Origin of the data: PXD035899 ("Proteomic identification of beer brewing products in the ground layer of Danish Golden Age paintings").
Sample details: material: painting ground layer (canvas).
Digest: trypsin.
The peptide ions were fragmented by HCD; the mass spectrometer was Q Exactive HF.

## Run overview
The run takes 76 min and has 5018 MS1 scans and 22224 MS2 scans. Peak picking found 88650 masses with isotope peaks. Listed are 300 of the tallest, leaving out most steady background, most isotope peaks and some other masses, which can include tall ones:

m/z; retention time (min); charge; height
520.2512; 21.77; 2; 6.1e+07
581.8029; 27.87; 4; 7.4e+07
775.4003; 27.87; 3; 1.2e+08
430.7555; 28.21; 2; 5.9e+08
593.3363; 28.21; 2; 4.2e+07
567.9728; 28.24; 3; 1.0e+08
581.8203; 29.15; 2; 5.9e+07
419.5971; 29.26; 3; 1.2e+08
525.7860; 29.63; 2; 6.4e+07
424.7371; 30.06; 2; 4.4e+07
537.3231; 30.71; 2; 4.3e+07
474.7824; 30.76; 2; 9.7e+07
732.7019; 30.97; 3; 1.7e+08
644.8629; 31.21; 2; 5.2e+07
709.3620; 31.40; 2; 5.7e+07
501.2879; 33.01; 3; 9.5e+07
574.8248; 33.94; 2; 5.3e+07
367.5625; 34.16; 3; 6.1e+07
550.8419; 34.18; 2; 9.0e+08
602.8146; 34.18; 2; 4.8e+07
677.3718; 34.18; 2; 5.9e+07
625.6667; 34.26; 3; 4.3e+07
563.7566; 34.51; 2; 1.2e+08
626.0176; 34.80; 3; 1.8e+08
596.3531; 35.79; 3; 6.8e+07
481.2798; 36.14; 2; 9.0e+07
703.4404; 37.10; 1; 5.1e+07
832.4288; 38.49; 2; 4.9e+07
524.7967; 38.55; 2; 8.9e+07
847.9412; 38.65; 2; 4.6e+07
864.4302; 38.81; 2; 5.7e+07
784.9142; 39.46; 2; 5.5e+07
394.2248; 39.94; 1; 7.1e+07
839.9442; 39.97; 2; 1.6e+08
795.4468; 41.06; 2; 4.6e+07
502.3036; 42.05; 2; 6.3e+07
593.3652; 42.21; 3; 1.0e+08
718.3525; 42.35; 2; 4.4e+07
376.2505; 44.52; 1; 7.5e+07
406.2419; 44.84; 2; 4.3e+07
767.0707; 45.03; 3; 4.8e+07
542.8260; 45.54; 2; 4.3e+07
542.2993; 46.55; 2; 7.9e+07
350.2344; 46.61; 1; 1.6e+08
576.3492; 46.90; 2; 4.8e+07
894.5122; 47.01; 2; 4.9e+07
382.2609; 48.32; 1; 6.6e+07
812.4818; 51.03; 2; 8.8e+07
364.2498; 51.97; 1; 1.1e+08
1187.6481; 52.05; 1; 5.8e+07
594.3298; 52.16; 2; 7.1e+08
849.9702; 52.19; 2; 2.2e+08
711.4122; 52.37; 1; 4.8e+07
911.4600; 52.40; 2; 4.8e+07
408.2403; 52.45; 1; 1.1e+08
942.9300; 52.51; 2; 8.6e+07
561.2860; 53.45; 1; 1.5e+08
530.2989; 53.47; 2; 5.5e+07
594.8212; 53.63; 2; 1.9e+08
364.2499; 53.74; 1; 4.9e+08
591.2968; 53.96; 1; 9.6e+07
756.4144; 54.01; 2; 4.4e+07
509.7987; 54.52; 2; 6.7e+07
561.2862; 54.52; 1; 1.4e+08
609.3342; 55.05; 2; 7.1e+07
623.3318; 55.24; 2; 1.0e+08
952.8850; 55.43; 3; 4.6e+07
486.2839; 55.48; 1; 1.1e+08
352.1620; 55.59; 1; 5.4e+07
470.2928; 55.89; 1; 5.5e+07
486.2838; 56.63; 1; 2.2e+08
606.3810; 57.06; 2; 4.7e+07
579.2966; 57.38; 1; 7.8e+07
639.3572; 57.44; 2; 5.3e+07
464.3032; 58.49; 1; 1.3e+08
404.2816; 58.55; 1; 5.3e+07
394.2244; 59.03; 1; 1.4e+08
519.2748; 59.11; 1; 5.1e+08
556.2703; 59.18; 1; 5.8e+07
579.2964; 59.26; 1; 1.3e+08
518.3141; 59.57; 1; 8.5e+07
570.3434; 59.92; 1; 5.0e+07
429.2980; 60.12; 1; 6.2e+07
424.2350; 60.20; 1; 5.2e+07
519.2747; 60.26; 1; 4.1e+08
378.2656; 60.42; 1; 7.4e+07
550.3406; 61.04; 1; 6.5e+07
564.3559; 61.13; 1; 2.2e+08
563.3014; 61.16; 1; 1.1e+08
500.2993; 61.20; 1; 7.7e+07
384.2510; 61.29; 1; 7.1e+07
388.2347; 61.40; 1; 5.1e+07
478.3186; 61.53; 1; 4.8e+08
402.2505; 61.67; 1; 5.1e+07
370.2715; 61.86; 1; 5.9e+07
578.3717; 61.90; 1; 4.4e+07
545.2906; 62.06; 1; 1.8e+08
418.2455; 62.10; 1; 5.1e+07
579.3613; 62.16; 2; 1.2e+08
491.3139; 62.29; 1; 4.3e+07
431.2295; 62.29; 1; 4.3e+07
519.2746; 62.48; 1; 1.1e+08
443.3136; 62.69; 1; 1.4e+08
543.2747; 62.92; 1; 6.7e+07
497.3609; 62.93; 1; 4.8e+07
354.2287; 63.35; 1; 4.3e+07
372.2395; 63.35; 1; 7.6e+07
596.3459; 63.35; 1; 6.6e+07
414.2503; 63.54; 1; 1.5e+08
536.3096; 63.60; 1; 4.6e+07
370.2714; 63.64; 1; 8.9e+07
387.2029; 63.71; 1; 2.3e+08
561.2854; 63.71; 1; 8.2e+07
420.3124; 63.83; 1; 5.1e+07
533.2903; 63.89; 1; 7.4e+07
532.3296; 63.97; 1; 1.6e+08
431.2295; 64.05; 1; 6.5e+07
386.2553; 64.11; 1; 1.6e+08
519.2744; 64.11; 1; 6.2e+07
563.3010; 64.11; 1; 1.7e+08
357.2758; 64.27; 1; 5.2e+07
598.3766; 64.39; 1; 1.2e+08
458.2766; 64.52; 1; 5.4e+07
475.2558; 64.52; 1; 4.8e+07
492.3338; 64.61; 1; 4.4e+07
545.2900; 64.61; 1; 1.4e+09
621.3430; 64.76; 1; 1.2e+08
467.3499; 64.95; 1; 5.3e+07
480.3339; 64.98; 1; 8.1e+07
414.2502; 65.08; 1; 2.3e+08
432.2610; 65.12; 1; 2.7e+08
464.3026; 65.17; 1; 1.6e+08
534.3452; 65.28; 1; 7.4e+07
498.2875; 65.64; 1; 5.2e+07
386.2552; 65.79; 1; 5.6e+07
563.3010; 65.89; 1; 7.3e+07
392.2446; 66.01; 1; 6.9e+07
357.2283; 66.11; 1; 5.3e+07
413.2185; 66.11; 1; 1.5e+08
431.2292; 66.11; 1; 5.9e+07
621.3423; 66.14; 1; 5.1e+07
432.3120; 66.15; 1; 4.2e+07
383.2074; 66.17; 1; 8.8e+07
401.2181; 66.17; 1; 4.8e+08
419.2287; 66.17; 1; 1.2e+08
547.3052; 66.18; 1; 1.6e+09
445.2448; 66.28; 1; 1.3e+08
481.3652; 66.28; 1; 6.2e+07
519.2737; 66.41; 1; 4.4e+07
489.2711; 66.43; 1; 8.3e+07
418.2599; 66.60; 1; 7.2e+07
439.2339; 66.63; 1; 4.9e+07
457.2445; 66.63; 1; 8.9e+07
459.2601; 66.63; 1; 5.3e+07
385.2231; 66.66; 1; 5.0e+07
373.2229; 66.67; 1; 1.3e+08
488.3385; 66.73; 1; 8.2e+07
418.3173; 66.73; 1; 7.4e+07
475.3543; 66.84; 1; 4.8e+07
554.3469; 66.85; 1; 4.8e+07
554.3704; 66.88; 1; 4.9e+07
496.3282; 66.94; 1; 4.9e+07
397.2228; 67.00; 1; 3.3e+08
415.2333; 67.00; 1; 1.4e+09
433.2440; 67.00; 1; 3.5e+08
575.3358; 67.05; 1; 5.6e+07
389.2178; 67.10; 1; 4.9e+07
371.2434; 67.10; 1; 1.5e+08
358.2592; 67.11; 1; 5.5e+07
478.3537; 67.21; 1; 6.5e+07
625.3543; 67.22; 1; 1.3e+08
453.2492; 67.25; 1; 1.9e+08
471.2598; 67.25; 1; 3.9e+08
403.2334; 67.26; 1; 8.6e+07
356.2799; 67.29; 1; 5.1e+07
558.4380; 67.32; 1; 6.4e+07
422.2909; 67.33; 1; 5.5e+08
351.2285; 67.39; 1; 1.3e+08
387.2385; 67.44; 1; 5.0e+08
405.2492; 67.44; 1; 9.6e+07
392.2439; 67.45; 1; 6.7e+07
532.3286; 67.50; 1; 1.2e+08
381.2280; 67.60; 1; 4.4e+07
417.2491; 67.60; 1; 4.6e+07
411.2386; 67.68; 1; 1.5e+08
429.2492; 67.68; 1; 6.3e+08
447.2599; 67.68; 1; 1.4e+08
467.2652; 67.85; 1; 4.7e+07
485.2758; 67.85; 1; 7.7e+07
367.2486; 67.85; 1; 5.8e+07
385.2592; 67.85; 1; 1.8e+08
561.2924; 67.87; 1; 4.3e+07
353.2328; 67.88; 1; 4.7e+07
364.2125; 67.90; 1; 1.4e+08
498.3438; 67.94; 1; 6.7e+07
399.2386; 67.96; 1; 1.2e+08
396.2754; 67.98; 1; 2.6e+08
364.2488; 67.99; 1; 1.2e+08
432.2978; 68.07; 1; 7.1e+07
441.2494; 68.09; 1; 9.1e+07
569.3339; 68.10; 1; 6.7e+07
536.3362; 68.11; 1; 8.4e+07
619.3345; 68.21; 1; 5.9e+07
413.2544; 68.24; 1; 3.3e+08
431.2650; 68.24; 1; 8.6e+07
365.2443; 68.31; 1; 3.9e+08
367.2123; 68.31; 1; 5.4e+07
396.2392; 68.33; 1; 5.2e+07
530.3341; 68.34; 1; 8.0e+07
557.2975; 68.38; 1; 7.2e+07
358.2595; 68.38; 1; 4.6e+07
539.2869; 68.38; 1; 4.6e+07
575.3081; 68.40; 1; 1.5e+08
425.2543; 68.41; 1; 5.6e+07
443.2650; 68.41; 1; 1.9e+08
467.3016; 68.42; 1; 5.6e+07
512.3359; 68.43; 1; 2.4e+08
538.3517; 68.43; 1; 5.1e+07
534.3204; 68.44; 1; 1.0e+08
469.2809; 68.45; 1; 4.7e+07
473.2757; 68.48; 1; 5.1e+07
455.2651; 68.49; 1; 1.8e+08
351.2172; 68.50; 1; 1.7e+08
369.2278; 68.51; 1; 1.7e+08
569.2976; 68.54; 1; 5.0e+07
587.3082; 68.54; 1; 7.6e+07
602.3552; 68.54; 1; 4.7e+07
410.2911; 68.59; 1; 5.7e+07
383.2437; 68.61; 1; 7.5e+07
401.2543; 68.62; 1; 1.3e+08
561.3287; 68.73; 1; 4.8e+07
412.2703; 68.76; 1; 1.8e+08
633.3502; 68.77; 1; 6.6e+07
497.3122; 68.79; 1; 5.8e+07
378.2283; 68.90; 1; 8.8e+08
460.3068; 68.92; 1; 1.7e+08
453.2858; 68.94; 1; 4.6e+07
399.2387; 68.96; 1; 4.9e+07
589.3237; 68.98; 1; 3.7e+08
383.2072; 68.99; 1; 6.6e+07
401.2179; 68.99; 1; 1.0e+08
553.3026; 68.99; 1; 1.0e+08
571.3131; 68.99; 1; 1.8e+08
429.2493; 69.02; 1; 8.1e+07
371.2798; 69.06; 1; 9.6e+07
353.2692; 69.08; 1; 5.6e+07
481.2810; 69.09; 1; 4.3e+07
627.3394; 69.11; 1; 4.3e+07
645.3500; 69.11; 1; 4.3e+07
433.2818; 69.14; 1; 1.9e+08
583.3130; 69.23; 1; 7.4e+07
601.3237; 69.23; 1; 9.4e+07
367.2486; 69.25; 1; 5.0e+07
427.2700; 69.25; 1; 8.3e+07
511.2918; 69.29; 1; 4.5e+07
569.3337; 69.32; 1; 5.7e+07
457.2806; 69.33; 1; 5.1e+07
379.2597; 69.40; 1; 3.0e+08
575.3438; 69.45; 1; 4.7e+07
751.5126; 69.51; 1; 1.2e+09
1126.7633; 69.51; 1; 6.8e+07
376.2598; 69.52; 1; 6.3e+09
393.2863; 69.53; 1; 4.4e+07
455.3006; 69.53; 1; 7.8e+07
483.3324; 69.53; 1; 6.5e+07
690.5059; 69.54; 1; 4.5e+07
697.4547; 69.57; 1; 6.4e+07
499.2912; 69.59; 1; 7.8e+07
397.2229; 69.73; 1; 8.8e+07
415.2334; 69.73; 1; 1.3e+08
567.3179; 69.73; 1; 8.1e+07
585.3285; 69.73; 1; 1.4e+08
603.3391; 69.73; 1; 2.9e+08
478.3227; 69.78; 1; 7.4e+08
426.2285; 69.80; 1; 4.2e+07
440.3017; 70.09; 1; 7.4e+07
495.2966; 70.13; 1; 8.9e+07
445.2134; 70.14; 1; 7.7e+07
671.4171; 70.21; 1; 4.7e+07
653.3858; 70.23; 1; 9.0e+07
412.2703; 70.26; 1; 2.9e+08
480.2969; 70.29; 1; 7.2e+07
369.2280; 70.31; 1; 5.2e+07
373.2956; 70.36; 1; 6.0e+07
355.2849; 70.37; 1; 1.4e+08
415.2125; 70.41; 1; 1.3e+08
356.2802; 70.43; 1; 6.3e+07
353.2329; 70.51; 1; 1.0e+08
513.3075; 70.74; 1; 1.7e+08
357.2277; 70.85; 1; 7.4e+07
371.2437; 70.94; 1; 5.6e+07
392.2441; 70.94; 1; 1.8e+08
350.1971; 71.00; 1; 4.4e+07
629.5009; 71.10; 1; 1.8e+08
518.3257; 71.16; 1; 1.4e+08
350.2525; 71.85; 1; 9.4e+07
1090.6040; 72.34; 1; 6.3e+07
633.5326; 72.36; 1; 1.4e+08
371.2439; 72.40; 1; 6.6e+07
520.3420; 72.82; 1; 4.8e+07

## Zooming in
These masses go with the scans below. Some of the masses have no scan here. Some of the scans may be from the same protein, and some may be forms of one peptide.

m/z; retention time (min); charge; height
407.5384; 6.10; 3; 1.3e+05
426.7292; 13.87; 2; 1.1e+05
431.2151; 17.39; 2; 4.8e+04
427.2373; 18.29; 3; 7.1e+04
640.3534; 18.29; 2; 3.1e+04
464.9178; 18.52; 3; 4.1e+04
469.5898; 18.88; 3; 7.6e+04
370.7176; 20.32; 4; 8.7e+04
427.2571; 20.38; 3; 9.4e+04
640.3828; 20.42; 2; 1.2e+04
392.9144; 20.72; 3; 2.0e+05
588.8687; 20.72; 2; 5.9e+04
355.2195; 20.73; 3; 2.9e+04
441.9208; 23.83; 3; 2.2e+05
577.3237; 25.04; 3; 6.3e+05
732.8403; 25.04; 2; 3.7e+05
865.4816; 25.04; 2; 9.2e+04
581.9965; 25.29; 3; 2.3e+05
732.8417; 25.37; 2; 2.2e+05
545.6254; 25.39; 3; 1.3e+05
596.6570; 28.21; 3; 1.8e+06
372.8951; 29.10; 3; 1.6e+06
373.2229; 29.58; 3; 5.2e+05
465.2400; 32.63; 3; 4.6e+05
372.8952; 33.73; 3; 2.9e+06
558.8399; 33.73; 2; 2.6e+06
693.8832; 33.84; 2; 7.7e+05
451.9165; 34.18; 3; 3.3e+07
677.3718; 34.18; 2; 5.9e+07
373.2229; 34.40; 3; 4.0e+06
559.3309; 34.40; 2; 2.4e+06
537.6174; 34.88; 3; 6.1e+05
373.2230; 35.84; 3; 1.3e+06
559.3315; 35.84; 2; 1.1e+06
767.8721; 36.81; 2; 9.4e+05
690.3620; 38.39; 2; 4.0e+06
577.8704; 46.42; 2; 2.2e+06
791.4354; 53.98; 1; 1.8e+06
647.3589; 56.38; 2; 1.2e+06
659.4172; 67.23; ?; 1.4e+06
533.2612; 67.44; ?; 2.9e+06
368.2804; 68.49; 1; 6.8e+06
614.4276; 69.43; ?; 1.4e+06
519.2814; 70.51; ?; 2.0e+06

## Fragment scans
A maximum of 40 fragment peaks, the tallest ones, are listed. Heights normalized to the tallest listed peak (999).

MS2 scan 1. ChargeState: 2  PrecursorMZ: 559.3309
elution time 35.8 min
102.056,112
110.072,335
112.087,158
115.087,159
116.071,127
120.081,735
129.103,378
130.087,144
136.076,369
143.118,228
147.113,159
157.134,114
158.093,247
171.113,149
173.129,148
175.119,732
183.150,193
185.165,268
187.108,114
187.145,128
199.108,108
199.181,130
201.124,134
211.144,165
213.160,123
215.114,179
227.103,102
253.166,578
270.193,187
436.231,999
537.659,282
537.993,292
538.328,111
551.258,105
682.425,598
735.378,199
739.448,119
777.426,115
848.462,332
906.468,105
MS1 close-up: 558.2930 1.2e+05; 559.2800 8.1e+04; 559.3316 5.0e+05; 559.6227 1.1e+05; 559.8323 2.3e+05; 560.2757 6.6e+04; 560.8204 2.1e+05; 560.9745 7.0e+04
Putative peptide: IRIAIN(+0.98)GFGR
Certainty: near certain
Peak annotations:
112.087	imm. R-NH3
120.081	imm. F
158.093	y1-NH3
175.119	y1
215.114	y2-NH3
253.166	b2-NH3
270.193	b2
436.231	y4
551.258	y5
682.425	b6
735.378	y7
739.448	b7
848.462	y8

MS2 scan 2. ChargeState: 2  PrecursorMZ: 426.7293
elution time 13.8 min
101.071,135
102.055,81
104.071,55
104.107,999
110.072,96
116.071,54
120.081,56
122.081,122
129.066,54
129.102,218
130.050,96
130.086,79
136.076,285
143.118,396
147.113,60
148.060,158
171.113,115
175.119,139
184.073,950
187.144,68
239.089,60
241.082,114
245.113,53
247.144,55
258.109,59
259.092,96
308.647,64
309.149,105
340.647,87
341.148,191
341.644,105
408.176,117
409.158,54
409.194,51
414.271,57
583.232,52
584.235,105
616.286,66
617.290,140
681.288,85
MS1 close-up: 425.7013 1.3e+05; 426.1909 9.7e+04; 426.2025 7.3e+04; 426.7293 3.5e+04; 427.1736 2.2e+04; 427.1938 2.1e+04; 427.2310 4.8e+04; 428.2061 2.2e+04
Putative peptide: KIATYQE
Certainty: toss-up
Peak annotations:
101.071	imm. Q
102.055	imm. E
130.050	y1-H2O
136.076	imm. Y
148.060	y1
258.109	y2-H2O
259.092	y2-NH3
414.271	b4

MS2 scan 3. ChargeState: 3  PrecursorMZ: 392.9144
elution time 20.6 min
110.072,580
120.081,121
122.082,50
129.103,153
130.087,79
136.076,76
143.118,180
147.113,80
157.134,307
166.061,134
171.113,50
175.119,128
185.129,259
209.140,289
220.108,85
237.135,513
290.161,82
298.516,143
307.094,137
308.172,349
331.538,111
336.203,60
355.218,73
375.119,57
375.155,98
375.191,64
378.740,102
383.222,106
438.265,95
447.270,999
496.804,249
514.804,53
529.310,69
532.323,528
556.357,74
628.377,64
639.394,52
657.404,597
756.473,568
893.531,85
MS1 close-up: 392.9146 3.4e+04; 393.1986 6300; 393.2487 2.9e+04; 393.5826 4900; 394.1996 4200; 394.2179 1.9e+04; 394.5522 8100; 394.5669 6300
Putative peptide: IAVHVTVRGPK
Certainty: near certain
Peak annotations:
110.072	imm. H
129.103	y1-H2O
130.087	y1-NH3
143.118	AV-CO internal
147.113	y1
157.134	a2
171.113	AV internal
185.129	b2
209.140	VH-CO internal
237.135	VH internal
298.516	y8^3+
308.172	AVH internal
331.538	y9^3+
336.203	VHV internal
355.218	y10^3+
378.740	y7^2+
438.265	y8-H2O^2+
447.270	y8^2+
496.804	y9^2+
532.323	y10^2+
556.357	y5
639.394	y6-H2O
657.404	y6
756.473	y7
893.531	y8

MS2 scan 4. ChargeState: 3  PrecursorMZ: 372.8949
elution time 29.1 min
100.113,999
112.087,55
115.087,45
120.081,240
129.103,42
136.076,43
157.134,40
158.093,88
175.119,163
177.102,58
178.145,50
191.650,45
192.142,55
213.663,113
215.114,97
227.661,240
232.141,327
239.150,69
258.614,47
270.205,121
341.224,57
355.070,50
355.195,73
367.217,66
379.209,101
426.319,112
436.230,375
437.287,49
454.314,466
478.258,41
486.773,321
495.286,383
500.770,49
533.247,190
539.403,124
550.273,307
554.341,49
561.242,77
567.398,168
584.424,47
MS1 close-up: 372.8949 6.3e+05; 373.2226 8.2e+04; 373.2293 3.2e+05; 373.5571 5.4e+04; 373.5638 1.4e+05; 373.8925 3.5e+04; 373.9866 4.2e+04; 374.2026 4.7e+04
Compared with scan 1, the neutral mass is about 0.98 Da lighter. The peaks in common include scan 1's y1 and y4. Shifted by that mass: scan 1's y5 to 550.273.
Putative peptide: IRIAINGFGR
Certainty: near certain
Peak annotations:
112.087	imm. R-NH3
120.081	imm. F
158.093	y1-NH3
175.119	y1
192.142	b3^2+
215.114	y2-NH3
227.661	b4^2+
232.141	y2
341.224	b6^2+
367.217	precursor-NH3^3+
379.209	y3
426.319	a4
436.230	y4
437.287	b4-NH3
454.314	b4
533.247	y5-NH3
539.403	a5
550.273	y5
567.398	b5

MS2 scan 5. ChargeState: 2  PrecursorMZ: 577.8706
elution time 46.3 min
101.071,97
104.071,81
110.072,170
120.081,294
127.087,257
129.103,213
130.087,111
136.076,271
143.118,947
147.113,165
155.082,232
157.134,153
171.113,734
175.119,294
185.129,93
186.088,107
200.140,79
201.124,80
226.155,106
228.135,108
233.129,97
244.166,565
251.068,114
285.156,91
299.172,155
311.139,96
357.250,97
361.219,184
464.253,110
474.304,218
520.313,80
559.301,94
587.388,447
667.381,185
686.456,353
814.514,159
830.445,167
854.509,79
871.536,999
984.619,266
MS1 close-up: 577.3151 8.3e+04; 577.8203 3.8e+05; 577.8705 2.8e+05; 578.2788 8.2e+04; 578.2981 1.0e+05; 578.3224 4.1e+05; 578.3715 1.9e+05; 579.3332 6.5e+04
Putative peptide: VAIGQVLLSVR
Certainty: near certain
Peak annotations:
101.071	imm. Q
143.118	a2
157.134	AI-CO internal
171.113	b2
175.119	y1
185.129	AI internal
186.088	GQ internal
200.140	QV-CO internal
201.124	LS internal
228.135	QV internal
285.156	GQV internal
299.172	IGQ internal
361.219	y3
474.304	y4
587.388	y5
686.456	y6
814.514	y7
854.509	y8-NH3
871.536	y8
984.619	y9

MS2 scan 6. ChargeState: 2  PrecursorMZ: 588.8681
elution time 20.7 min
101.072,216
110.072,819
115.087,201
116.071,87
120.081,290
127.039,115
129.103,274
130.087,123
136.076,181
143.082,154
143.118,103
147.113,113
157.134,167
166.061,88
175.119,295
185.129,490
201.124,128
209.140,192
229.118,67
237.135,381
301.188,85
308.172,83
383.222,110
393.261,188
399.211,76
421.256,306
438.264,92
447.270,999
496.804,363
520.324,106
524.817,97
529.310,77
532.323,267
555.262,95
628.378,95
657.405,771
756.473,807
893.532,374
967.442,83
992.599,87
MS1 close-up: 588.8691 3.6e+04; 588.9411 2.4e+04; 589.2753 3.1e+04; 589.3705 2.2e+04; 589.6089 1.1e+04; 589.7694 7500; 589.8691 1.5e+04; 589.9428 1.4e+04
Same neutral mass as scan 3, in a different charge state and at about the same time. The peaks in common include that scan's b2, y1, y6, y7, y8, y8^2+, y9^2+ and y10^2+.
Putative peptide: IAVHVTVRGPK
Certainty: near certain
Peak annotations:
110.072	imm. H
129.103	y1-H2O
130.087	y1-NH3
147.113	y1
157.134	a2
185.129	b2
201.124	VT internal
209.140	VH-CO internal
237.135	VH internal
301.188	y3
308.172	AVH internal
393.261	a4
421.256	b4
438.264	y8-H2O^2+
447.270	y8^2+
496.804	y9^2+
520.324	b5
532.323	y10^2+
657.405	y6
756.473	y7
893.532	y8
992.599	y9

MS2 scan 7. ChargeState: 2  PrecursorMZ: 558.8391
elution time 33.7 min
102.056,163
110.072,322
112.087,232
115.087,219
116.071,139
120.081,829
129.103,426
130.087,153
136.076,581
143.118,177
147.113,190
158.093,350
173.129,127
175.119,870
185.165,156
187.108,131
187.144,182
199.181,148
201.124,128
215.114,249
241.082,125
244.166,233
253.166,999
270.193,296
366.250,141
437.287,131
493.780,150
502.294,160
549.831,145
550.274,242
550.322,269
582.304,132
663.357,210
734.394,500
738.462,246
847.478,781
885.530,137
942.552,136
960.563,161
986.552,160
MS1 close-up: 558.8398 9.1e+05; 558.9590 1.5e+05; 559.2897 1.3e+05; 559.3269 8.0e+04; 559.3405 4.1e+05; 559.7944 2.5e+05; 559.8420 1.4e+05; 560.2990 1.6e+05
Against scan 1, this peptide measures about 0.98 Da lighter. Recurring here: scan 1's b2 and y1. Moved by the same mass: that scan's b7 to 738.462, y5 to 550.274, y7 to 734.394, y8 to 847.478.
Putative peptide: IRIAINGFGR
Certainty: near certain
Peak annotations:
112.087	imm. R-NH3
120.081	imm. F
158.093	y1-NH3
175.119	y1
215.114	y2-NH3
253.166	b2-NH3
270.193	b2
366.250	b3-NH3
437.287	b4-NH3
493.780	y9-NH3^2+
502.294	y9^2+
549.831	precursor-H2O^2+
550.274	y5
550.322	precursor-NH3^2+
663.357	y6
734.394	y7
738.462	b7
847.478	y8
885.530	b8
942.552	b9
986.552	y9-NH3

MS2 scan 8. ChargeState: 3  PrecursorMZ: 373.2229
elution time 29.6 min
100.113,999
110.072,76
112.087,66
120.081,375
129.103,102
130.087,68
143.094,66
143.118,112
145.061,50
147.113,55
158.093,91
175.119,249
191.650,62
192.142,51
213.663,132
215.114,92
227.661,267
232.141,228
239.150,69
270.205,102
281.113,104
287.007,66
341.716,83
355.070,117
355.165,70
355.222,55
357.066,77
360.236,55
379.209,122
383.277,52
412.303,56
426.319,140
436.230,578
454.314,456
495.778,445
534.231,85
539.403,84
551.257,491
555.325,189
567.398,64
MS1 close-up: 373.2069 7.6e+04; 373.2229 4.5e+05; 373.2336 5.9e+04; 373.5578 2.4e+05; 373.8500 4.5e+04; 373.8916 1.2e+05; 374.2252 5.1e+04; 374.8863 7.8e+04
Same neutral mass as scan 1, at another charge, but 6 min earlier. The peaks in common include that scan's y1, y4 and y5.
Putative peptide: IRIAIN(+0.98)GFGR
Certainty: near certain
Peak annotations:
112.087	imm. R-NH3
120.081	imm. F
158.093	y1-NH3
175.119	y1
192.142	b3^2+
215.114	y2-NH3
227.661	b4^2+
232.141	y2
341.716	b6^2+
379.209	y3
383.277	b3
426.319	a4
436.230	y4
454.314	b4
534.231	y5-NH3
539.403	a5
551.257	y5
567.398	b5

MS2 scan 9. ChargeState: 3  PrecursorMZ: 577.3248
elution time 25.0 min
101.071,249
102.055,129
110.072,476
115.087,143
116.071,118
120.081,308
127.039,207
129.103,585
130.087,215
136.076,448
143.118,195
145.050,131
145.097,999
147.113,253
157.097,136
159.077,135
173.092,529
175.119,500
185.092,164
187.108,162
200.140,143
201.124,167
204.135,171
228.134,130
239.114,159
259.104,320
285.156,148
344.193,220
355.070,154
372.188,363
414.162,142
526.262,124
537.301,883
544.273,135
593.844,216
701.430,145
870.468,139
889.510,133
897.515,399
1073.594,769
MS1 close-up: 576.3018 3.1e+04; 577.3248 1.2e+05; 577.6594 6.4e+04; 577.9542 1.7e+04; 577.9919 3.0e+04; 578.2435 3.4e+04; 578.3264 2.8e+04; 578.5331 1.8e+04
Putative peptide: TASGNIIPSSTGAAKAVGK
Certainty: very likely
Peak annotations:
129.103	y1-H2O
130.087	y1-NH3
145.097	a2
147.113	y1
157.097	VG internal
159.077	AS internal
173.092	b2
185.092	PS internal
187.108	y2-NH3
200.140	AK internal
204.135	y2
228.134	NI internal
259.104	SGN internal
285.156	GNI internal
372.188	SGNI internal
414.162	b5-NH3
526.262	b6-H2O
537.301	y12^2+
544.273	b6
593.844	y13^2+
701.430	y8
889.510	y10
1073.594	y12

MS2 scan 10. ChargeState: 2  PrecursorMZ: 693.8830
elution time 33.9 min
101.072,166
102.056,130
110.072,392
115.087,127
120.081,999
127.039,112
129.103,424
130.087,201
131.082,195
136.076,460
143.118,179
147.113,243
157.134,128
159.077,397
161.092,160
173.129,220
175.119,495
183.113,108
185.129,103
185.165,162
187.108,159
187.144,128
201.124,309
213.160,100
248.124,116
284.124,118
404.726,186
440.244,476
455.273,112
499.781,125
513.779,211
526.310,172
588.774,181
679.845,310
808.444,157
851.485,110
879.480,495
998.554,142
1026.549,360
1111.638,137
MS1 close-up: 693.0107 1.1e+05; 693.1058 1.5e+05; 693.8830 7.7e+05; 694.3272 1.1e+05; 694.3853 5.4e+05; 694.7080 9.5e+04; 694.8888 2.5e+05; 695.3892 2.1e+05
Putative peptide: LANRAPGQAFLSAA
Certainty: near certain
Peak annotations:
101.072	imm. Q
120.081	imm. F
157.134	a2
161.092	y2
185.129	b2
248.124	y3
404.726	b8^2+
440.244	b9^2+
455.273	b4
513.779	b10^2+
526.310	b5
808.444	b8
851.485	a9
879.480	b9
998.554	a10
1026.549	b10

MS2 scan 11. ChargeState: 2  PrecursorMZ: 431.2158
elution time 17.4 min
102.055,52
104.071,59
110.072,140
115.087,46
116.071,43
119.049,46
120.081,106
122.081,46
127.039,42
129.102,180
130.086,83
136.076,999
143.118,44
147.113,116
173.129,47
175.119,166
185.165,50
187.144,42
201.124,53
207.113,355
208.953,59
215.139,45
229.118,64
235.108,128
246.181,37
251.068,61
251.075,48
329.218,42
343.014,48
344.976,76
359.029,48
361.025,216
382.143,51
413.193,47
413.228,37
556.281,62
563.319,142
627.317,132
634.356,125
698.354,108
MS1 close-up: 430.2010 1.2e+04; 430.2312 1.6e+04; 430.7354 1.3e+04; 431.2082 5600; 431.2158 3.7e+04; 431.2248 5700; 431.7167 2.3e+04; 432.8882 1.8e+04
Putative peptide: YAAYM(+15.99)VK
Certainty: near certain
Peak annotations:
129.102	y1-H2O
130.086	y1-NH3
136.076	imm. Y
147.113	y1
207.113	a2
235.108	b2
246.181	y2
329.218	y3-CH4SO
382.143	AYM(+15.99) internal
556.281	y4
563.319	y5-CH4SO
627.317	y5
634.356	y6-CH4SO
698.354	y6

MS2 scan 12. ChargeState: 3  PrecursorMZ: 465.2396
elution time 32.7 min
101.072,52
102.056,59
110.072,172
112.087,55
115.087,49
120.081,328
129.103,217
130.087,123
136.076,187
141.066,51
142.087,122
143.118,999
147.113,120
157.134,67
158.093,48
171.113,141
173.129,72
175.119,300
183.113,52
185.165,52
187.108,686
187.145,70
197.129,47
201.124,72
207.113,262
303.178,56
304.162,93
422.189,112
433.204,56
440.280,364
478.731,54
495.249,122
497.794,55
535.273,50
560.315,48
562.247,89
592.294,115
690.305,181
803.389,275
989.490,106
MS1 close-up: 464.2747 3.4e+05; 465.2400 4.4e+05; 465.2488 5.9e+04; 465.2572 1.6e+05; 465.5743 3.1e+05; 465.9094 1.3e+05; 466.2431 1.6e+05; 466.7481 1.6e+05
Putative peptide: GISFK(+58.01)LQEEER
Certainty: likely
Peak annotations:
101.072	imm. Q
102.056	imm. E
112.087	imm. R-NH3
120.081	imm. F
143.118	a2
158.093	y1-NH3
171.113	b2
173.129	IS-CO internal
175.119	y1
183.113	IS-H2O internal
201.124	IS internal
304.162	y2
433.204	y3
495.249	y7^2+
562.247	y4
690.305	y5
803.389	y6
989.490	y7

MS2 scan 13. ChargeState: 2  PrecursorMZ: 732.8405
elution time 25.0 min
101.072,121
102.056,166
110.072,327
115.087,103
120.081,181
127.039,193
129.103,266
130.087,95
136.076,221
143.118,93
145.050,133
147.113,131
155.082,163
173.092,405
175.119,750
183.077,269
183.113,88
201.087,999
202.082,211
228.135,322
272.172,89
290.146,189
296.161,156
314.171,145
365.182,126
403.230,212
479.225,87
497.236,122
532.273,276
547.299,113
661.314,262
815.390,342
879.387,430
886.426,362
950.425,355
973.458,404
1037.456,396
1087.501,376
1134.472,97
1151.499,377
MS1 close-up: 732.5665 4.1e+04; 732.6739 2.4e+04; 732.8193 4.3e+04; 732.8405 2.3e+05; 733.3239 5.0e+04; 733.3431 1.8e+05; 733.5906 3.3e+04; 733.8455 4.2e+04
Putative peptide: EALNSAM(+15.99)AEELDR
Certainty: near certain
Peak annotations:
102.056	a1
173.092	a2
175.119	y1
183.077	b2-H2O
201.087	b2
202.082	NS internal
228.135	LN internal
290.146	y2
296.161	b3-H2O
314.171	b3
403.230	y3
497.236	b5-H2O
532.273	y4
661.314	y5
815.390	y7-CH4SO
879.387	y7
886.426	y8-CH4SO
950.425	y8
973.458	y9-CH4SO
1037.456	y9
1087.501	y10-CH4SO
1134.472	y10-NH3
1151.499	y10

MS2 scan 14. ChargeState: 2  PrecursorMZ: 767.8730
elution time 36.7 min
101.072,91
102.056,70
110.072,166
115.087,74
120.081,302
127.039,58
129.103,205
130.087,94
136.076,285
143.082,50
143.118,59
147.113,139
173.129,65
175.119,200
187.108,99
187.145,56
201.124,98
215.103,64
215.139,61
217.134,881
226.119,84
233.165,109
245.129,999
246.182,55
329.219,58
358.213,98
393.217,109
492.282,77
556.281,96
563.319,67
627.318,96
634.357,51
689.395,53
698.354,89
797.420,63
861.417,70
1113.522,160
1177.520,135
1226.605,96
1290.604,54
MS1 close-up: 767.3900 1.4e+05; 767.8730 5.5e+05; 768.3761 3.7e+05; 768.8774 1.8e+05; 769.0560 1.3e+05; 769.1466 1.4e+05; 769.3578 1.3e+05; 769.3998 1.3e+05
Against scan 11, this peptide measures about 673.31 Da heavier. Shared peaks include scan 11's y1, y2, y4, y5 and y6.
Putative peptide: PFISNDYAAYM(+15.99)VK
Certainty: near certain
Peak annotations:
115.087	AA-CO internal
120.081	imm. F
129.103	y1-H2O
130.087	y1-NH3
136.076	imm. Y
143.082	AA internal
147.113	y1
173.129	IS-CO internal
201.124	IS internal
217.134	a2
245.129	b2
246.182	y2
329.219	y3-CH4SO
358.213	b3
393.217	y3
492.282	y4-CH4SO
556.281	y4
563.319	y5-CH4SO
627.318	y5
634.357	y6-CH4SO
698.354	y6
797.420	y7-CH4SO
861.417	y7
1113.522	y10-CH4SO
1177.520	y10
1226.605	y11-CH4SO
1290.604	y11

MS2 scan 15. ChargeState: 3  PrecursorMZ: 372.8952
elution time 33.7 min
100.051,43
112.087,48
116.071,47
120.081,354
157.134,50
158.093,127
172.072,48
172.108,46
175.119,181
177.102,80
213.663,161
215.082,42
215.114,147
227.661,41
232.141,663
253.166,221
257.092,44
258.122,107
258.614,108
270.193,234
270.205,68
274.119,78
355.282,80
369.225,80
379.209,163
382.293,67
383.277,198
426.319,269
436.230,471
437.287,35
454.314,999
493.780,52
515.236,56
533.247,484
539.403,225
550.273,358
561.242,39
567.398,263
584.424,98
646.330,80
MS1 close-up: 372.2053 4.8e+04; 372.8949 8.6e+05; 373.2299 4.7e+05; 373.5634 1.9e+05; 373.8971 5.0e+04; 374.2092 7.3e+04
The same neutral mass as scan 7, in a different charge state and at about the same time. Shared peaks include that scan's b2, y1 and y5.
Putative peptide: IRIAINGFGR
Certainty: near certain
Peak annotations:
112.087	imm. R-NH3
120.081	imm. F
158.093	y1-NH3
172.072	NG internal
175.119	y1
215.114	y2-NH3
227.661	b4^2+
232.141	y2
253.166	b2-NH3
270.193	b2
355.282	a3
379.209	y3
383.277	b3
426.319	a4
436.230	y4
437.287	b4-NH3
454.314	b4
493.780	y9-NH3^2+
533.247	y5-NH3
539.403	a5
550.273	y5
567.398	b5
646.330	y6-NH3

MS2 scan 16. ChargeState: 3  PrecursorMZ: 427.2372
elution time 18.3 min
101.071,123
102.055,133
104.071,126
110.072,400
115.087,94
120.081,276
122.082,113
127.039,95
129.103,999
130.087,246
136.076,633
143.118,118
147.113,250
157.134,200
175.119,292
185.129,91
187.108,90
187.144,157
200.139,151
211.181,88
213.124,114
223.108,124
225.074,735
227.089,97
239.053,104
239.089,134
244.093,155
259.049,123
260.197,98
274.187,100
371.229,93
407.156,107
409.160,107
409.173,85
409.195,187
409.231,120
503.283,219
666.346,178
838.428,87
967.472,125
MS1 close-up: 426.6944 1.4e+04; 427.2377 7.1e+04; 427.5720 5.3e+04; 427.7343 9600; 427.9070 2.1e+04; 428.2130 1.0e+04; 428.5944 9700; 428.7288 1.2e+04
Putative peptide: LAKEATYDQIK
Certainty: near certain
Peak annotations:
101.071	imm. Q
102.055	imm. E
129.103	y1-H2O
130.087	y1-NH3
136.076	imm. Y
147.113	y1
157.134	a2
185.129	b2
213.124	b4-NH3^2+
260.197	y2
371.229	y3-NH3
407.156	YDQ internal
503.283	y4
666.346	y5
838.428	y7
967.472	y8

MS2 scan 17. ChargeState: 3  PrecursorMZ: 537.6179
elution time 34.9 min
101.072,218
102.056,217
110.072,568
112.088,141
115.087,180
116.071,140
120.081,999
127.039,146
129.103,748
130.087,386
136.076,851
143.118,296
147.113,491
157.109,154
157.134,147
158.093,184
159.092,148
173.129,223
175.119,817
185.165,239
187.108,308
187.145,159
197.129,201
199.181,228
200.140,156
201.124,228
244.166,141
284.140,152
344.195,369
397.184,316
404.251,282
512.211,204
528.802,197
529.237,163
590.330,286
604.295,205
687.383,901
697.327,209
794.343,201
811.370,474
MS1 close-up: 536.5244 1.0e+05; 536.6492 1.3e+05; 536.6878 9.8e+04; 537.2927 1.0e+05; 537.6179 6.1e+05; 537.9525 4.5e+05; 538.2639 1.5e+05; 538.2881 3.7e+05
Putative peptide: QERDPANLPWGSLK
Certainty: near certain
Peak annotations:
101.072	a1
102.056	imm. E
112.088	imm. R-NH3
129.103	y1-H2O
130.087	y1-NH3
147.113	y1
159.092	imm. W
344.195	y6^2+
397.184	b3-NH3
404.251	y4
512.211	b4-NH3
529.237	b4
590.330	y5
604.295	b10^2+
687.383	y6
697.327	b6
794.343	b7-NH3
811.370	b7

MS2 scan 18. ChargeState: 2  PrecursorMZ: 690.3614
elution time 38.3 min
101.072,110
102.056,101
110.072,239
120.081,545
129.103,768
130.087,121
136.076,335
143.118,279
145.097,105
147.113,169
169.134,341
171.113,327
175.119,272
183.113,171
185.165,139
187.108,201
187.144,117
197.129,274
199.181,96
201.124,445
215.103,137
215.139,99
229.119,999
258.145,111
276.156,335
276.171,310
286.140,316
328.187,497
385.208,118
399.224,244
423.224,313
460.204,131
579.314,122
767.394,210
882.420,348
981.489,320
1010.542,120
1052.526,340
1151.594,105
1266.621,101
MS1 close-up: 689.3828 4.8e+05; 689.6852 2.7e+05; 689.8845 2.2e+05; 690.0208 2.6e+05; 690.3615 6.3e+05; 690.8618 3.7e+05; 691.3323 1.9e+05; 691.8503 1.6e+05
Putative peptide: IDVAVDSTGVFKE
Certainty: near certain
Peak annotations:
102.056	imm. E
120.081	imm. F
143.118	VA-CO internal
171.113	VA internal
187.108	DV-CO internal
201.124	a2
215.103	DV internal
229.119	b2
258.145	y2-H2O
276.156	y2
276.171	FK internal
286.140	DVA internal
328.187	b3
385.208	DVAV internal
399.224	b4
423.224	y3
579.314	y5
767.394	y7
882.420	y8
981.489	y9
1052.526	y10
1151.594	y11
1266.621	y12

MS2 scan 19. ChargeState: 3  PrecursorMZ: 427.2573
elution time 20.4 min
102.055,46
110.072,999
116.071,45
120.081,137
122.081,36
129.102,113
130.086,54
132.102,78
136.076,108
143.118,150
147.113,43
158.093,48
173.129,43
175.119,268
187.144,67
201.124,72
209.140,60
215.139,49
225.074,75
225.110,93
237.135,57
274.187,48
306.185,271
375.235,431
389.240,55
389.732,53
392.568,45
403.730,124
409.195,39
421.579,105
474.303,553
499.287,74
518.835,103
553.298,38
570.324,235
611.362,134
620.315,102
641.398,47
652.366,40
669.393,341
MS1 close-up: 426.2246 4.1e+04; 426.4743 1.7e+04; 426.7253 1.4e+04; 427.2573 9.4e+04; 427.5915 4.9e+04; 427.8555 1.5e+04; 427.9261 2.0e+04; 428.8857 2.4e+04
Putative peptide: NEK(+14.02)IAVHVTVR
Certainty: very likely
Peak annotations:
102.055	imm. E
110.072	imm. H
158.093	y1-NH3
173.129	VT-CO internal
175.119	y1
201.124	VT internal
209.140	VH-CO internal
237.135	VH internal
274.187	y2
306.185	y5^2+
375.235	y3
389.240	y10^3+
403.730	b7^2+
421.579	precursor-NH3^3+
474.303	y4
499.287	b4
518.835	y9^2+
553.298	b5-NH3
570.324	b5
611.362	y5
641.398	a6
652.366	b6-NH3
669.393	b6

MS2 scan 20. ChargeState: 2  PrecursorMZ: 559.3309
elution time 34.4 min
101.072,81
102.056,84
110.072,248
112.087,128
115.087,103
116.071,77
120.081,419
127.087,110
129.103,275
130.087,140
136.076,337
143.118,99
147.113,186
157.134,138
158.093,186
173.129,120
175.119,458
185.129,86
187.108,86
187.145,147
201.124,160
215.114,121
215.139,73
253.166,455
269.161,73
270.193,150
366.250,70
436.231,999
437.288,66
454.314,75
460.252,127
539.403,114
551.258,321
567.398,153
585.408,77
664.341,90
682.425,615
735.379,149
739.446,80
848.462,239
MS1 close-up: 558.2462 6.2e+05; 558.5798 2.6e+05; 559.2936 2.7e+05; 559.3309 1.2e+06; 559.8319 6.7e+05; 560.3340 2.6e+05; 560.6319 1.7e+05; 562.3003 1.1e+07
Same precursor as scan 1. The peaks in common include scan 1's b2, b6, b7, y1, y4, y5, y7 and y8.
Putative peptide: IRIAIN(+0.98)GFGR
Certainty: near certain
Peak annotations:
112.087	imm. R-NH3
120.081	imm. F
157.134	IA-CO internal
158.093	y1-NH3
175.119	y1
185.129	IA internal
215.114	y2-NH3
253.166	b2-NH3
270.193	b2
366.250	b3-NH3
436.231	y4
437.288	b4-NH3
454.314	b4
539.403	a5
551.258	y5
567.398	b5
664.341	y6
682.425	b6
735.379	y7
739.446	b7
848.462	y8

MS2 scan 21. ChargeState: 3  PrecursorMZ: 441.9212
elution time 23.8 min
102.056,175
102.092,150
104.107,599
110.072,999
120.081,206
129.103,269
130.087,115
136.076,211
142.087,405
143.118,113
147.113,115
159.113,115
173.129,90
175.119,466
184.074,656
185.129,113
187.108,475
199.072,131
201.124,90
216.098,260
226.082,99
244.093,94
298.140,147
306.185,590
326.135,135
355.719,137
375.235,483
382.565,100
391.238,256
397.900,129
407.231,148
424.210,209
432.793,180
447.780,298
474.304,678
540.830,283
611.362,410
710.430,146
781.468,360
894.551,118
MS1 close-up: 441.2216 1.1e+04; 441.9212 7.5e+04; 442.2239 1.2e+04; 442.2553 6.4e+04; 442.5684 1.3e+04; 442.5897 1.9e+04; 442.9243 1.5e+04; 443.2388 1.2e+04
Against scan 19, the neutral mass is about 43.99 Da heavier. Recurring here: that scan's y1, y3, y4, y5 and y5^2+. Shifted by that mass, divided by the ion's charge: that scan's y9^2+ to 540.830.
Putative peptide: NEK(+58.01)IAVHVTVR
Certainty: likely
Peak annotations:
102.056	imm. E
110.072	imm. H
173.129	VT-CO internal
175.119	y1
185.129	IA internal
201.124	VT internal
216.098	a2
226.082	b2-H2O
244.093	b2
306.185	y5^2+
355.719	y6^2+
375.235	y3
391.238	y7^2+
447.780	y8^2+
474.304	y4
540.830	y9^2+
611.362	y5
710.430	y6
781.468	y7
894.551	y8

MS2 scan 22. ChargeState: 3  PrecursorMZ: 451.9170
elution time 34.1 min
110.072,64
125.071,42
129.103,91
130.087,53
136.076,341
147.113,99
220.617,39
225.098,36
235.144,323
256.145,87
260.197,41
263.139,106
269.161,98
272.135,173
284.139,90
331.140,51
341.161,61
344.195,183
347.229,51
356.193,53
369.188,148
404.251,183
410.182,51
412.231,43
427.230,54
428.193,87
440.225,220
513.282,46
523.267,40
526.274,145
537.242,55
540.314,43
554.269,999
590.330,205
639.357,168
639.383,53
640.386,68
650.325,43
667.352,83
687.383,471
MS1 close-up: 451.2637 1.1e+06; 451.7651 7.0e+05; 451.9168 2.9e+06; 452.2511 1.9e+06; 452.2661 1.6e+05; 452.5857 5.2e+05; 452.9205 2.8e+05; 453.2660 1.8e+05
Compared with scan 17, the neutral mass is about 257.10 Da lighter. The peaks in common include that scan's y1, y4, y5, y6 and y6^2+. Shifted by that mass: scan 17's b4 to 272.135 (b2 here), b6 to 440.225 (b4 here), b7 to 554.269 (b5 here).
Putative peptide: RDPANLPWGSLK
Certainty: near certain
Peak annotations:
129.103	y1-H2O
130.087	y1-NH3
147.113	y1
220.617	b4^2+
256.145	PW-CO internal
260.197	y2
272.135	b2
284.139	PW internal
331.140	WGS internal
341.161	PWG internal
344.195	y6^2+
347.229	y3
369.188	b3
404.251	y4
412.231	a4
428.193	PWGS internal
440.225	b4
526.274	a5
537.242	b5-NH3
554.269	b5
590.330	y5
639.357	a6
650.325	b6-NH3
667.352	b6
687.383	y6

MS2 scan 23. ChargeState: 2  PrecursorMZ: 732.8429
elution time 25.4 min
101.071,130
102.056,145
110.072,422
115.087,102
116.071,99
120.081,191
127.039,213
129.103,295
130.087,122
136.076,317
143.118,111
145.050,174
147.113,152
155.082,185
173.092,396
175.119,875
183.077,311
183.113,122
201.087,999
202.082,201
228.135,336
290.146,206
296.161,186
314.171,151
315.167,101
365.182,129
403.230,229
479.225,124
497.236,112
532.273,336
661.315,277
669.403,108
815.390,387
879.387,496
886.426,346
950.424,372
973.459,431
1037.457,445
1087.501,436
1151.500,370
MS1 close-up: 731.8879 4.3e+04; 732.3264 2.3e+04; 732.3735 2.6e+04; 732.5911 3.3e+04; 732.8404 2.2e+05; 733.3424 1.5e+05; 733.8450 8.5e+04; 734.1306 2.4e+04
Same precursor as scan 13 and at about the same time. Shared peaks include scan 13's y2, y3, y4, y5, y7, y8, y9 and y10.
Putative peptide: EALNSAM(+15.99)AEELDR
Certainty: near certain
Peak annotations:
102.056	a1
173.092	a2
175.119	y1
183.077	b2-H2O
201.087	b2
202.082	NS internal
228.135	LN internal
290.146	y2
296.161	b3-H2O
314.171	b3
315.167	LNS internal
403.230	y3
497.236	b5-H2O
532.273	y4
661.315	y5
815.390	y7-CH4SO
879.387	y7
886.426	y8-CH4SO
950.424	y8
973.459	y9-CH4SO
1037.457	y9
1087.501	y10-CH4SO
1151.500	y10

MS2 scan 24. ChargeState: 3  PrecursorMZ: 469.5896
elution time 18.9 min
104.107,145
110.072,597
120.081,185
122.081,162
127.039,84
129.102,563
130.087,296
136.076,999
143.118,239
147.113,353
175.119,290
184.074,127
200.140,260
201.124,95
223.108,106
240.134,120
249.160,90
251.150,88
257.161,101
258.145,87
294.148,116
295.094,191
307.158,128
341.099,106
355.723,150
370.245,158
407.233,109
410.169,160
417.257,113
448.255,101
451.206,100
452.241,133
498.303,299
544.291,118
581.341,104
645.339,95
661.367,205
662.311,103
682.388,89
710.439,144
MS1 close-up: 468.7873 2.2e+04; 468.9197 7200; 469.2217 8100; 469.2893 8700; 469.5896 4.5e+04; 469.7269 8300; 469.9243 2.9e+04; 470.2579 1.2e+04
Putative peptide: NK(+14.02)IAGYTTHLM(+15.99)K
Certainty: very likely
Peak annotations:
110.072	imm. H
120.081	b2-H2O^2+
129.102	y1-H2O
130.087	y1-NH3
136.076	imm. Y
147.113	y1
240.134	b2-NH3
251.150	HL internal
257.161	b2
294.148	y2
370.245	b3
407.233	y3
448.255	precursor-CH4SO^3+
498.303	b5
544.291	y4
581.341	y5-CH4SO
645.339	y5
661.367	b6
682.388	y6-CH4SO

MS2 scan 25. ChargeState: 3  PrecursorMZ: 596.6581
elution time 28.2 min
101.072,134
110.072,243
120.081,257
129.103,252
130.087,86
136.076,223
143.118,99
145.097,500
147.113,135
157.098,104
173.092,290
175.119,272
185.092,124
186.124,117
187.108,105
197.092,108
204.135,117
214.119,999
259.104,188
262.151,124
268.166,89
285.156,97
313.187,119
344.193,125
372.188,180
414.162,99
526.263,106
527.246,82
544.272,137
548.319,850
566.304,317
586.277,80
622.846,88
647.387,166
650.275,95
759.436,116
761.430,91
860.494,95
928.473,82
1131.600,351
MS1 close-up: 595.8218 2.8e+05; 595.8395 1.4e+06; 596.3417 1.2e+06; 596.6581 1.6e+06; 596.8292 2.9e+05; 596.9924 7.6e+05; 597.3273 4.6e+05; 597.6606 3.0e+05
Putative peptide: TASGNIIPSSTGAAK(+58.01)AVGK
Certainty: long shot
Peak annotations:
129.103	y1-H2O
130.087	y1-NH3
145.097	a2
147.113	y1
173.092	b2
186.124	y2-H2O
187.108	y2-NH3
204.135	y2
259.104	SGN internal
285.156	GNI internal
372.188	SGNI internal
414.162	b5-NH3
526.263	b6-H2O
527.246	b6-NH3
544.272	b6
566.304	y12^2+
622.846	y13^2+
759.436	y8
928.473	b10
1131.600	y12

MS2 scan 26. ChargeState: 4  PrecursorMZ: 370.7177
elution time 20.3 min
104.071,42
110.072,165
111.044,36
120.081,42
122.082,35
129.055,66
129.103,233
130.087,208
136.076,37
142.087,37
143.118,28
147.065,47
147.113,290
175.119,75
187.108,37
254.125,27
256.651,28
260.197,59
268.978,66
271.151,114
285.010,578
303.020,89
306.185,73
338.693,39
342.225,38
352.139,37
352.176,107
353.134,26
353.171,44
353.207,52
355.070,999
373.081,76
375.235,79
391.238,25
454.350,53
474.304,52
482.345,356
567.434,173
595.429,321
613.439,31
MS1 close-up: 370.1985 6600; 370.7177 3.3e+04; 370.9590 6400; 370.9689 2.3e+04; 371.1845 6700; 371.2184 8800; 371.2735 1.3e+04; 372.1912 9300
Putative peptide: RNEK(+58.01)IAVHVTVR
Certainty: toss-up
Peak annotations:
110.072	imm. H
175.119	y1
254.125	b2-NH3
271.151	b2
306.185	y5^2+
375.235	y3
391.238	y7^2+
474.304	y4

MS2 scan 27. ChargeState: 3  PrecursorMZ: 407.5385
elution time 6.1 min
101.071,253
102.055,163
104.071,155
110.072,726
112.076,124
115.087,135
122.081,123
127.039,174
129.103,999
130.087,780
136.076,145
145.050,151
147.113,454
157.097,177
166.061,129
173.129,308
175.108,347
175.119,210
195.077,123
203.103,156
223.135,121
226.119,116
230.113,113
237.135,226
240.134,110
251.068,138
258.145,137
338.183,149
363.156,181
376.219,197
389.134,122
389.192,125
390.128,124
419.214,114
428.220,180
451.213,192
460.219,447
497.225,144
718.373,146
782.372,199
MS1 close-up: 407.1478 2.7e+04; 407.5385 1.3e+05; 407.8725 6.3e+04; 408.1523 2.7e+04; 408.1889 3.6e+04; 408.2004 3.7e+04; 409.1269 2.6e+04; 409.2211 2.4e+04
Putative peptide: TTVHSM(+15.99)TATQK
Certainty: near certain
Peak annotations:
101.071	imm. Q
110.072	imm. H
129.103	y1-H2O
130.087	y1-NH3
147.113	y1
175.108	a2
203.103	b2
258.145	y2-NH3
338.183	TVH internal
376.219	y3
428.220	y8-CH4SO^2+
451.213	y8-H2O^2+
460.219	y8^2+
718.373	y7-CH4SO
782.372	y7

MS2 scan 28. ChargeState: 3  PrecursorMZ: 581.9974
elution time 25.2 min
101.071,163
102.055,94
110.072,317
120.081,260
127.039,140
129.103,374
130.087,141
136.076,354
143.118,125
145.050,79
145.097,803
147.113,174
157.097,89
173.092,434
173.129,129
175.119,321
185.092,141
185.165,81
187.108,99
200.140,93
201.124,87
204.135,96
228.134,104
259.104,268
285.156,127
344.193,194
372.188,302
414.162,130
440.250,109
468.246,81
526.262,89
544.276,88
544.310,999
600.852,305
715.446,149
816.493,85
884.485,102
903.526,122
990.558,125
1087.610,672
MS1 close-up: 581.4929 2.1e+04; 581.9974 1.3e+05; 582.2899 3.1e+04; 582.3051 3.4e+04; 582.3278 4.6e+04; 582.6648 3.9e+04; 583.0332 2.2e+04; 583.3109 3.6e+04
Against scan 9, this peptide measures about 14.02 Da heavier. The peaks in common include scan 9's b2, b6, y1 and y2. Shifted by that mass, divided by the ion's charge: that scan's y8 to 715.446, y10 to 903.526, y12 to 1087.610, y12^2+ to 544.310, y13^2+ to 600.852.
Putative peptide: TASGNIIPSSTGAAK(+14.02)AVGK
Certainty: likely
Peak annotations:
129.103	y1-H2O
130.087	y1-NH3
145.097	a2
147.113	y1
157.097	VG internal
173.092	b2
185.092	PS internal
187.108	y2-NH3
200.140	NI-CO internal
204.135	y2
228.134	NI internal
259.104	SGN internal
285.156	GNI internal
372.188	SGNI internal
414.162	b5-NH3
526.262	b6-H2O
544.276	b6
544.310	y12^2+
600.852	y13^2+
715.446	y8
816.493	y9
903.526	y10
990.558	y11
1087.610	y12

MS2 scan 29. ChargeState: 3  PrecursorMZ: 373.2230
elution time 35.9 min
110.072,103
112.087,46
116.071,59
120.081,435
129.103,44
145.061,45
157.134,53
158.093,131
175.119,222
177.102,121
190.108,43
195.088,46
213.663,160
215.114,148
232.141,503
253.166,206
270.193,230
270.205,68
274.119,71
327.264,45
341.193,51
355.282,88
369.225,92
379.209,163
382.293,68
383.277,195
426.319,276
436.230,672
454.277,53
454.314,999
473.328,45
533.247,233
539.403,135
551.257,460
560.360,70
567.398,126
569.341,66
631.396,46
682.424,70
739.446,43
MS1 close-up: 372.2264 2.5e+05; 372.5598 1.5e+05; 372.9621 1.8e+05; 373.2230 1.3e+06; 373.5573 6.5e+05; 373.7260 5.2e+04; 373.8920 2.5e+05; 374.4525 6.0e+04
The same neutral mass as scan 1, at another charge and at about the same time. The peaks in common include scan 1's b2, b6, b7, y1, y4 and y5.
Putative peptide: IRIAIN(+0.98)GFGR
Certainty: near certain
Peak annotations:
112.087	imm. R-NH3
120.081	imm. F
158.093	y1-NH3
175.119	y1
190.108	y3^2+
215.114	y2-NH3
232.141	y2
253.166	b2-NH3
270.193	b2
355.282	a3
379.209	y3
383.277	b3
426.319	a4
436.230	y4
454.314	b4
539.403	a5
551.257	y5
567.398	b5
682.424	b6
739.446	b7

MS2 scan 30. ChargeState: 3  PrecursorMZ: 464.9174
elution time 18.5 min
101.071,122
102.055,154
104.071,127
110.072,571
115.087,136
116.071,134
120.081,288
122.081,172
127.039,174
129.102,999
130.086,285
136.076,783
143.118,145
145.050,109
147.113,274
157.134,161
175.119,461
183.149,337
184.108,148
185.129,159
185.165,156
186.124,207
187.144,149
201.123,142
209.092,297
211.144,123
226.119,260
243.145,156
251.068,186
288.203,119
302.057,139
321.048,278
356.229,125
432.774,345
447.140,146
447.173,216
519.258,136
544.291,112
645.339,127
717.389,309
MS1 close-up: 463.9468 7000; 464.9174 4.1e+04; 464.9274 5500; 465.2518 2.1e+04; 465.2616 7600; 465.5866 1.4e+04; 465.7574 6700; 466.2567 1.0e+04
Putative peptide: NKISGFTTHLM(+15.99)K
Certainty: toss-up
Other possibilities: NKIAGYTTHLM(+15.99)K - long shot
Another sequence also explains some of the peaks.
Peak annotations (best match):
110.072	imm. H
120.081	imm. F
129.102	y1-H2O
130.086	y1-NH3
147.113	y1
226.119	b2-NH3
243.145	b2
356.229	b3
519.258	y9^2+
544.291	y4
645.339	y5

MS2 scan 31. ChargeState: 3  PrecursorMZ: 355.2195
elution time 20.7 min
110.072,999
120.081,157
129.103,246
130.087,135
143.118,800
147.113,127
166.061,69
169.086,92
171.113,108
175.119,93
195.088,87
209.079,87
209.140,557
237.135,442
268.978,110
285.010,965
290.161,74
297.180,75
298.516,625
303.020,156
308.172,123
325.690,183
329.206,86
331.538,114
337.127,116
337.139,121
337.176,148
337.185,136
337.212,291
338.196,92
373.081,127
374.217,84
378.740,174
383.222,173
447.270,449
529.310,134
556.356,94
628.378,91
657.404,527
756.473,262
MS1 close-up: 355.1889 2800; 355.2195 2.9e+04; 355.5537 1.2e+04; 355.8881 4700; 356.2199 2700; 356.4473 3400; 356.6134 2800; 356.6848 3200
Compared with scan 3, the neutral mass is about 113.08 Da lighter. The two peak together, so the shorter may have broken off the longer in the ion source. The peaks in common include that scan's y1, y5, y6, y7, y7^2+, y8^2+, y8^3+ and y9^3+.
Putative peptide: AVHVTVRGPK
Certainty: near certain
Peak annotations:
110.072	imm. H
129.103	y1-H2O
130.087	y1-NH3
143.118	a2
147.113	y1
171.113	b2
209.140	VH-CO internal
237.135	VH internal
290.161	b3-H2O
298.516	y8^3+
308.172	b3
329.206	y6^2+
331.538	y9^3+
378.740	y7^2+
447.270	y8^2+
556.356	y5
657.404	y6
756.473	y7

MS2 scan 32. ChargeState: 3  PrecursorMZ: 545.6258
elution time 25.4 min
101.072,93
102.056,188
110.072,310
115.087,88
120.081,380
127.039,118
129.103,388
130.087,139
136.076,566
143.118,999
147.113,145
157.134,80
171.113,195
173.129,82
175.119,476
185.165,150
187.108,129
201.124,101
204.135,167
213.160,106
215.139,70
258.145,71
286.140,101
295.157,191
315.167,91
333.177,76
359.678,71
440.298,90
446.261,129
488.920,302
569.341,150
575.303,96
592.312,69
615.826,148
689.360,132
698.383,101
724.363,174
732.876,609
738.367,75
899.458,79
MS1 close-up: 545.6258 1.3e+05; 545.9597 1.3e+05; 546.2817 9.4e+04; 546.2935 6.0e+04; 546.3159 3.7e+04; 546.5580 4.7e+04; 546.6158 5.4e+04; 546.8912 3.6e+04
Putative peptide: GISFK(+14.02)LQEEERER
Certainty: likely
Other possibilities: GISFKLQE(+14.02)EERER - long shot
These differ only in where the modification sits.
Peak annotations (best match):
101.072	imm. Q
102.056	imm. E
120.081	imm. F
143.118	a2
171.113	b2
173.129	IS-CO internal
175.119	y1
201.124	IS internal
258.145	b3
295.157	y4^2+
359.678	y5^2+
488.920	y11^3+
615.826	y9^2+
689.360	y10^2+
724.363	y11-NH3^2+
732.876	y11^2+

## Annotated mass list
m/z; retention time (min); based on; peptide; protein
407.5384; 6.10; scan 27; TTVHSM(+15.99)TATQK; TDH1 (or a close relative)
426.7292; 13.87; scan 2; KIATYQE (uncertain); TDH1 (or a close relative), if the peptide is right
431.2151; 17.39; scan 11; YAAYM(+15.99)VK; TDH1
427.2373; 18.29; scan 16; LAKEATYDQIK; a variant or close relative of TDH1
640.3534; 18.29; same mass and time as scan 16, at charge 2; LAKEATYDQIK; a variant or close relative of TDH1
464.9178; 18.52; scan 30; NKISGFTTHLM(+15.99)K (only a guess); -
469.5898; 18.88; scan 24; NK(+14.02)IAGYTTHLM(+15.99)K; RPS17B (or a close relative)
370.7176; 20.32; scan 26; RNEK(+58.01)IAVHVTVR (only a guess); RPL11A (or a close relative), if the peptide is right
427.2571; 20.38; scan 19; NEK(+14.02)IAVHVTVR; RPL11A (or a close relative)
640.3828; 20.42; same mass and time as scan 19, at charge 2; NEK(+14.02)IAVHVTVR; RPL11A (or a close relative)
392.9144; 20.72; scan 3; IAVHVTVRGPK; RPL11A (or a close relative)
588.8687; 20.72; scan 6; IAVHVTVRGPK; RPL11A (or a close relative)
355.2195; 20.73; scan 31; AVHVTVRGPK; RPL11A (or a close relative)
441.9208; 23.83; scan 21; NEK(+58.01)IAVHVTVR (uncertain); RPL11A (or a close relative), if the peptide is right
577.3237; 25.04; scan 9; TASGNIIPSSTGAAKAVGK; TDH1 (or a close relative)
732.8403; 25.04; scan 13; EALNSAM(+15.99)AEELDR; PDB1
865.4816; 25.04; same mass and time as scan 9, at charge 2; TASGNIIPSSTGAAKAVGK; TDH1 (or a close relative)
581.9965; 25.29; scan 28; TASGNIIPSSTGAAK(+14.02)AVGK (uncertain); TDH1 (or a close relative), if the peptide is right
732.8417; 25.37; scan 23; EALNSAM(+15.99)AEELDR; PDB1
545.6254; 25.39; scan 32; GISFK(+14.02)LQEEERER (site uncertain); RPS17B (or a close relative)
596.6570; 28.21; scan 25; TASGNIIPSSTGAAK(+58.01)AVGK (only a guess); TDH1 (or a close relative), if the peptide is right
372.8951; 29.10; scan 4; IRIAINGFGR; TDH1
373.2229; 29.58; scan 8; IRIAIN(+0.98)GFGR; TDH1
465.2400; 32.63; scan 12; GISFK(+58.01)LQEEER (uncertain); RPS17B (or a close relative), if the peptide is right
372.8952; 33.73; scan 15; IRIAINGFGR; TDH1
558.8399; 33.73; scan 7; IRIAINGFGR; TDH1
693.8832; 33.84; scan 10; LANRAPGQAFLSAA; Uncharacterized protein (A0A0C4BIR6)
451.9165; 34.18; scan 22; RDPANLPWGSLK; TDH1
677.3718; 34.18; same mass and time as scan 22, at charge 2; RDPANLPWGSLK; TDH1
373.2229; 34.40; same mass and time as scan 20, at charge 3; IRIAIN(+0.98)GFGR; TDH1
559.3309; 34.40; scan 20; IRIAIN(+0.98)GFGR; TDH1
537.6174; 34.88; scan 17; QERDPANLPWGSLK; TDH1
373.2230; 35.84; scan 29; IRIAIN(+0.98)GFGR; TDH1
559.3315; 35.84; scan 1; IRIAIN(+0.98)GFGR; TDH1
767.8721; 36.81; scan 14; PFISNDYAAYM(+15.99)VK; TDH1
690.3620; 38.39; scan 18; IDVAVDSTGVFKE; TDH1
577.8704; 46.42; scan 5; VAIGQVLLSVR; Uncharacterized protein (A0A0C4BIR6)
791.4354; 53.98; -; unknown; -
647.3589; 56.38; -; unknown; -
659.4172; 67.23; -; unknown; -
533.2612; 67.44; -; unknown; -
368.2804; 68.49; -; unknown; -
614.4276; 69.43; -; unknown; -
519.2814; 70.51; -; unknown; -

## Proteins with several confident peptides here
- Scans 1, 4, 7, 8, 9, 11, 14, 15, 16, 17, 18, 20, 22, 27 and 29: 9 peptides of Glyceraldehyde-3-phosphate dehydrogenase 1 (TDH1, P00360, Saccharomyces cerevisiae) or of its close relatives. Scans 2, 25 and 28 may belong here too.
- Scans 3, 6, 19 and 31: 3 peptides of Large ribosomal subunit protein uL5A (RPL11A, P0C0W9, Saccharomyces cerevisiae). These scans cover residues 62-75 of its 174 residues. Each could also come from a close relative. Scans 21 and 26 may belong here too.
- Scans 5 and 10: 2 peptides of Uncharacterized protein (LOC123039953, A0A0C4BIR6, Triticum aestivum). These scans cover residues 129-139 and 206-219 of its 219 residues.
- Scans 24 and 32: 2 peptides of Small ribosomal subunit protein eS17B (RPS17B, P14127, Saccharomyces cerevisiae). These scans cover residues 48-59 and 68-80 of its 136 residues. Each could also come from a close relative. Scan 12 may belong here too.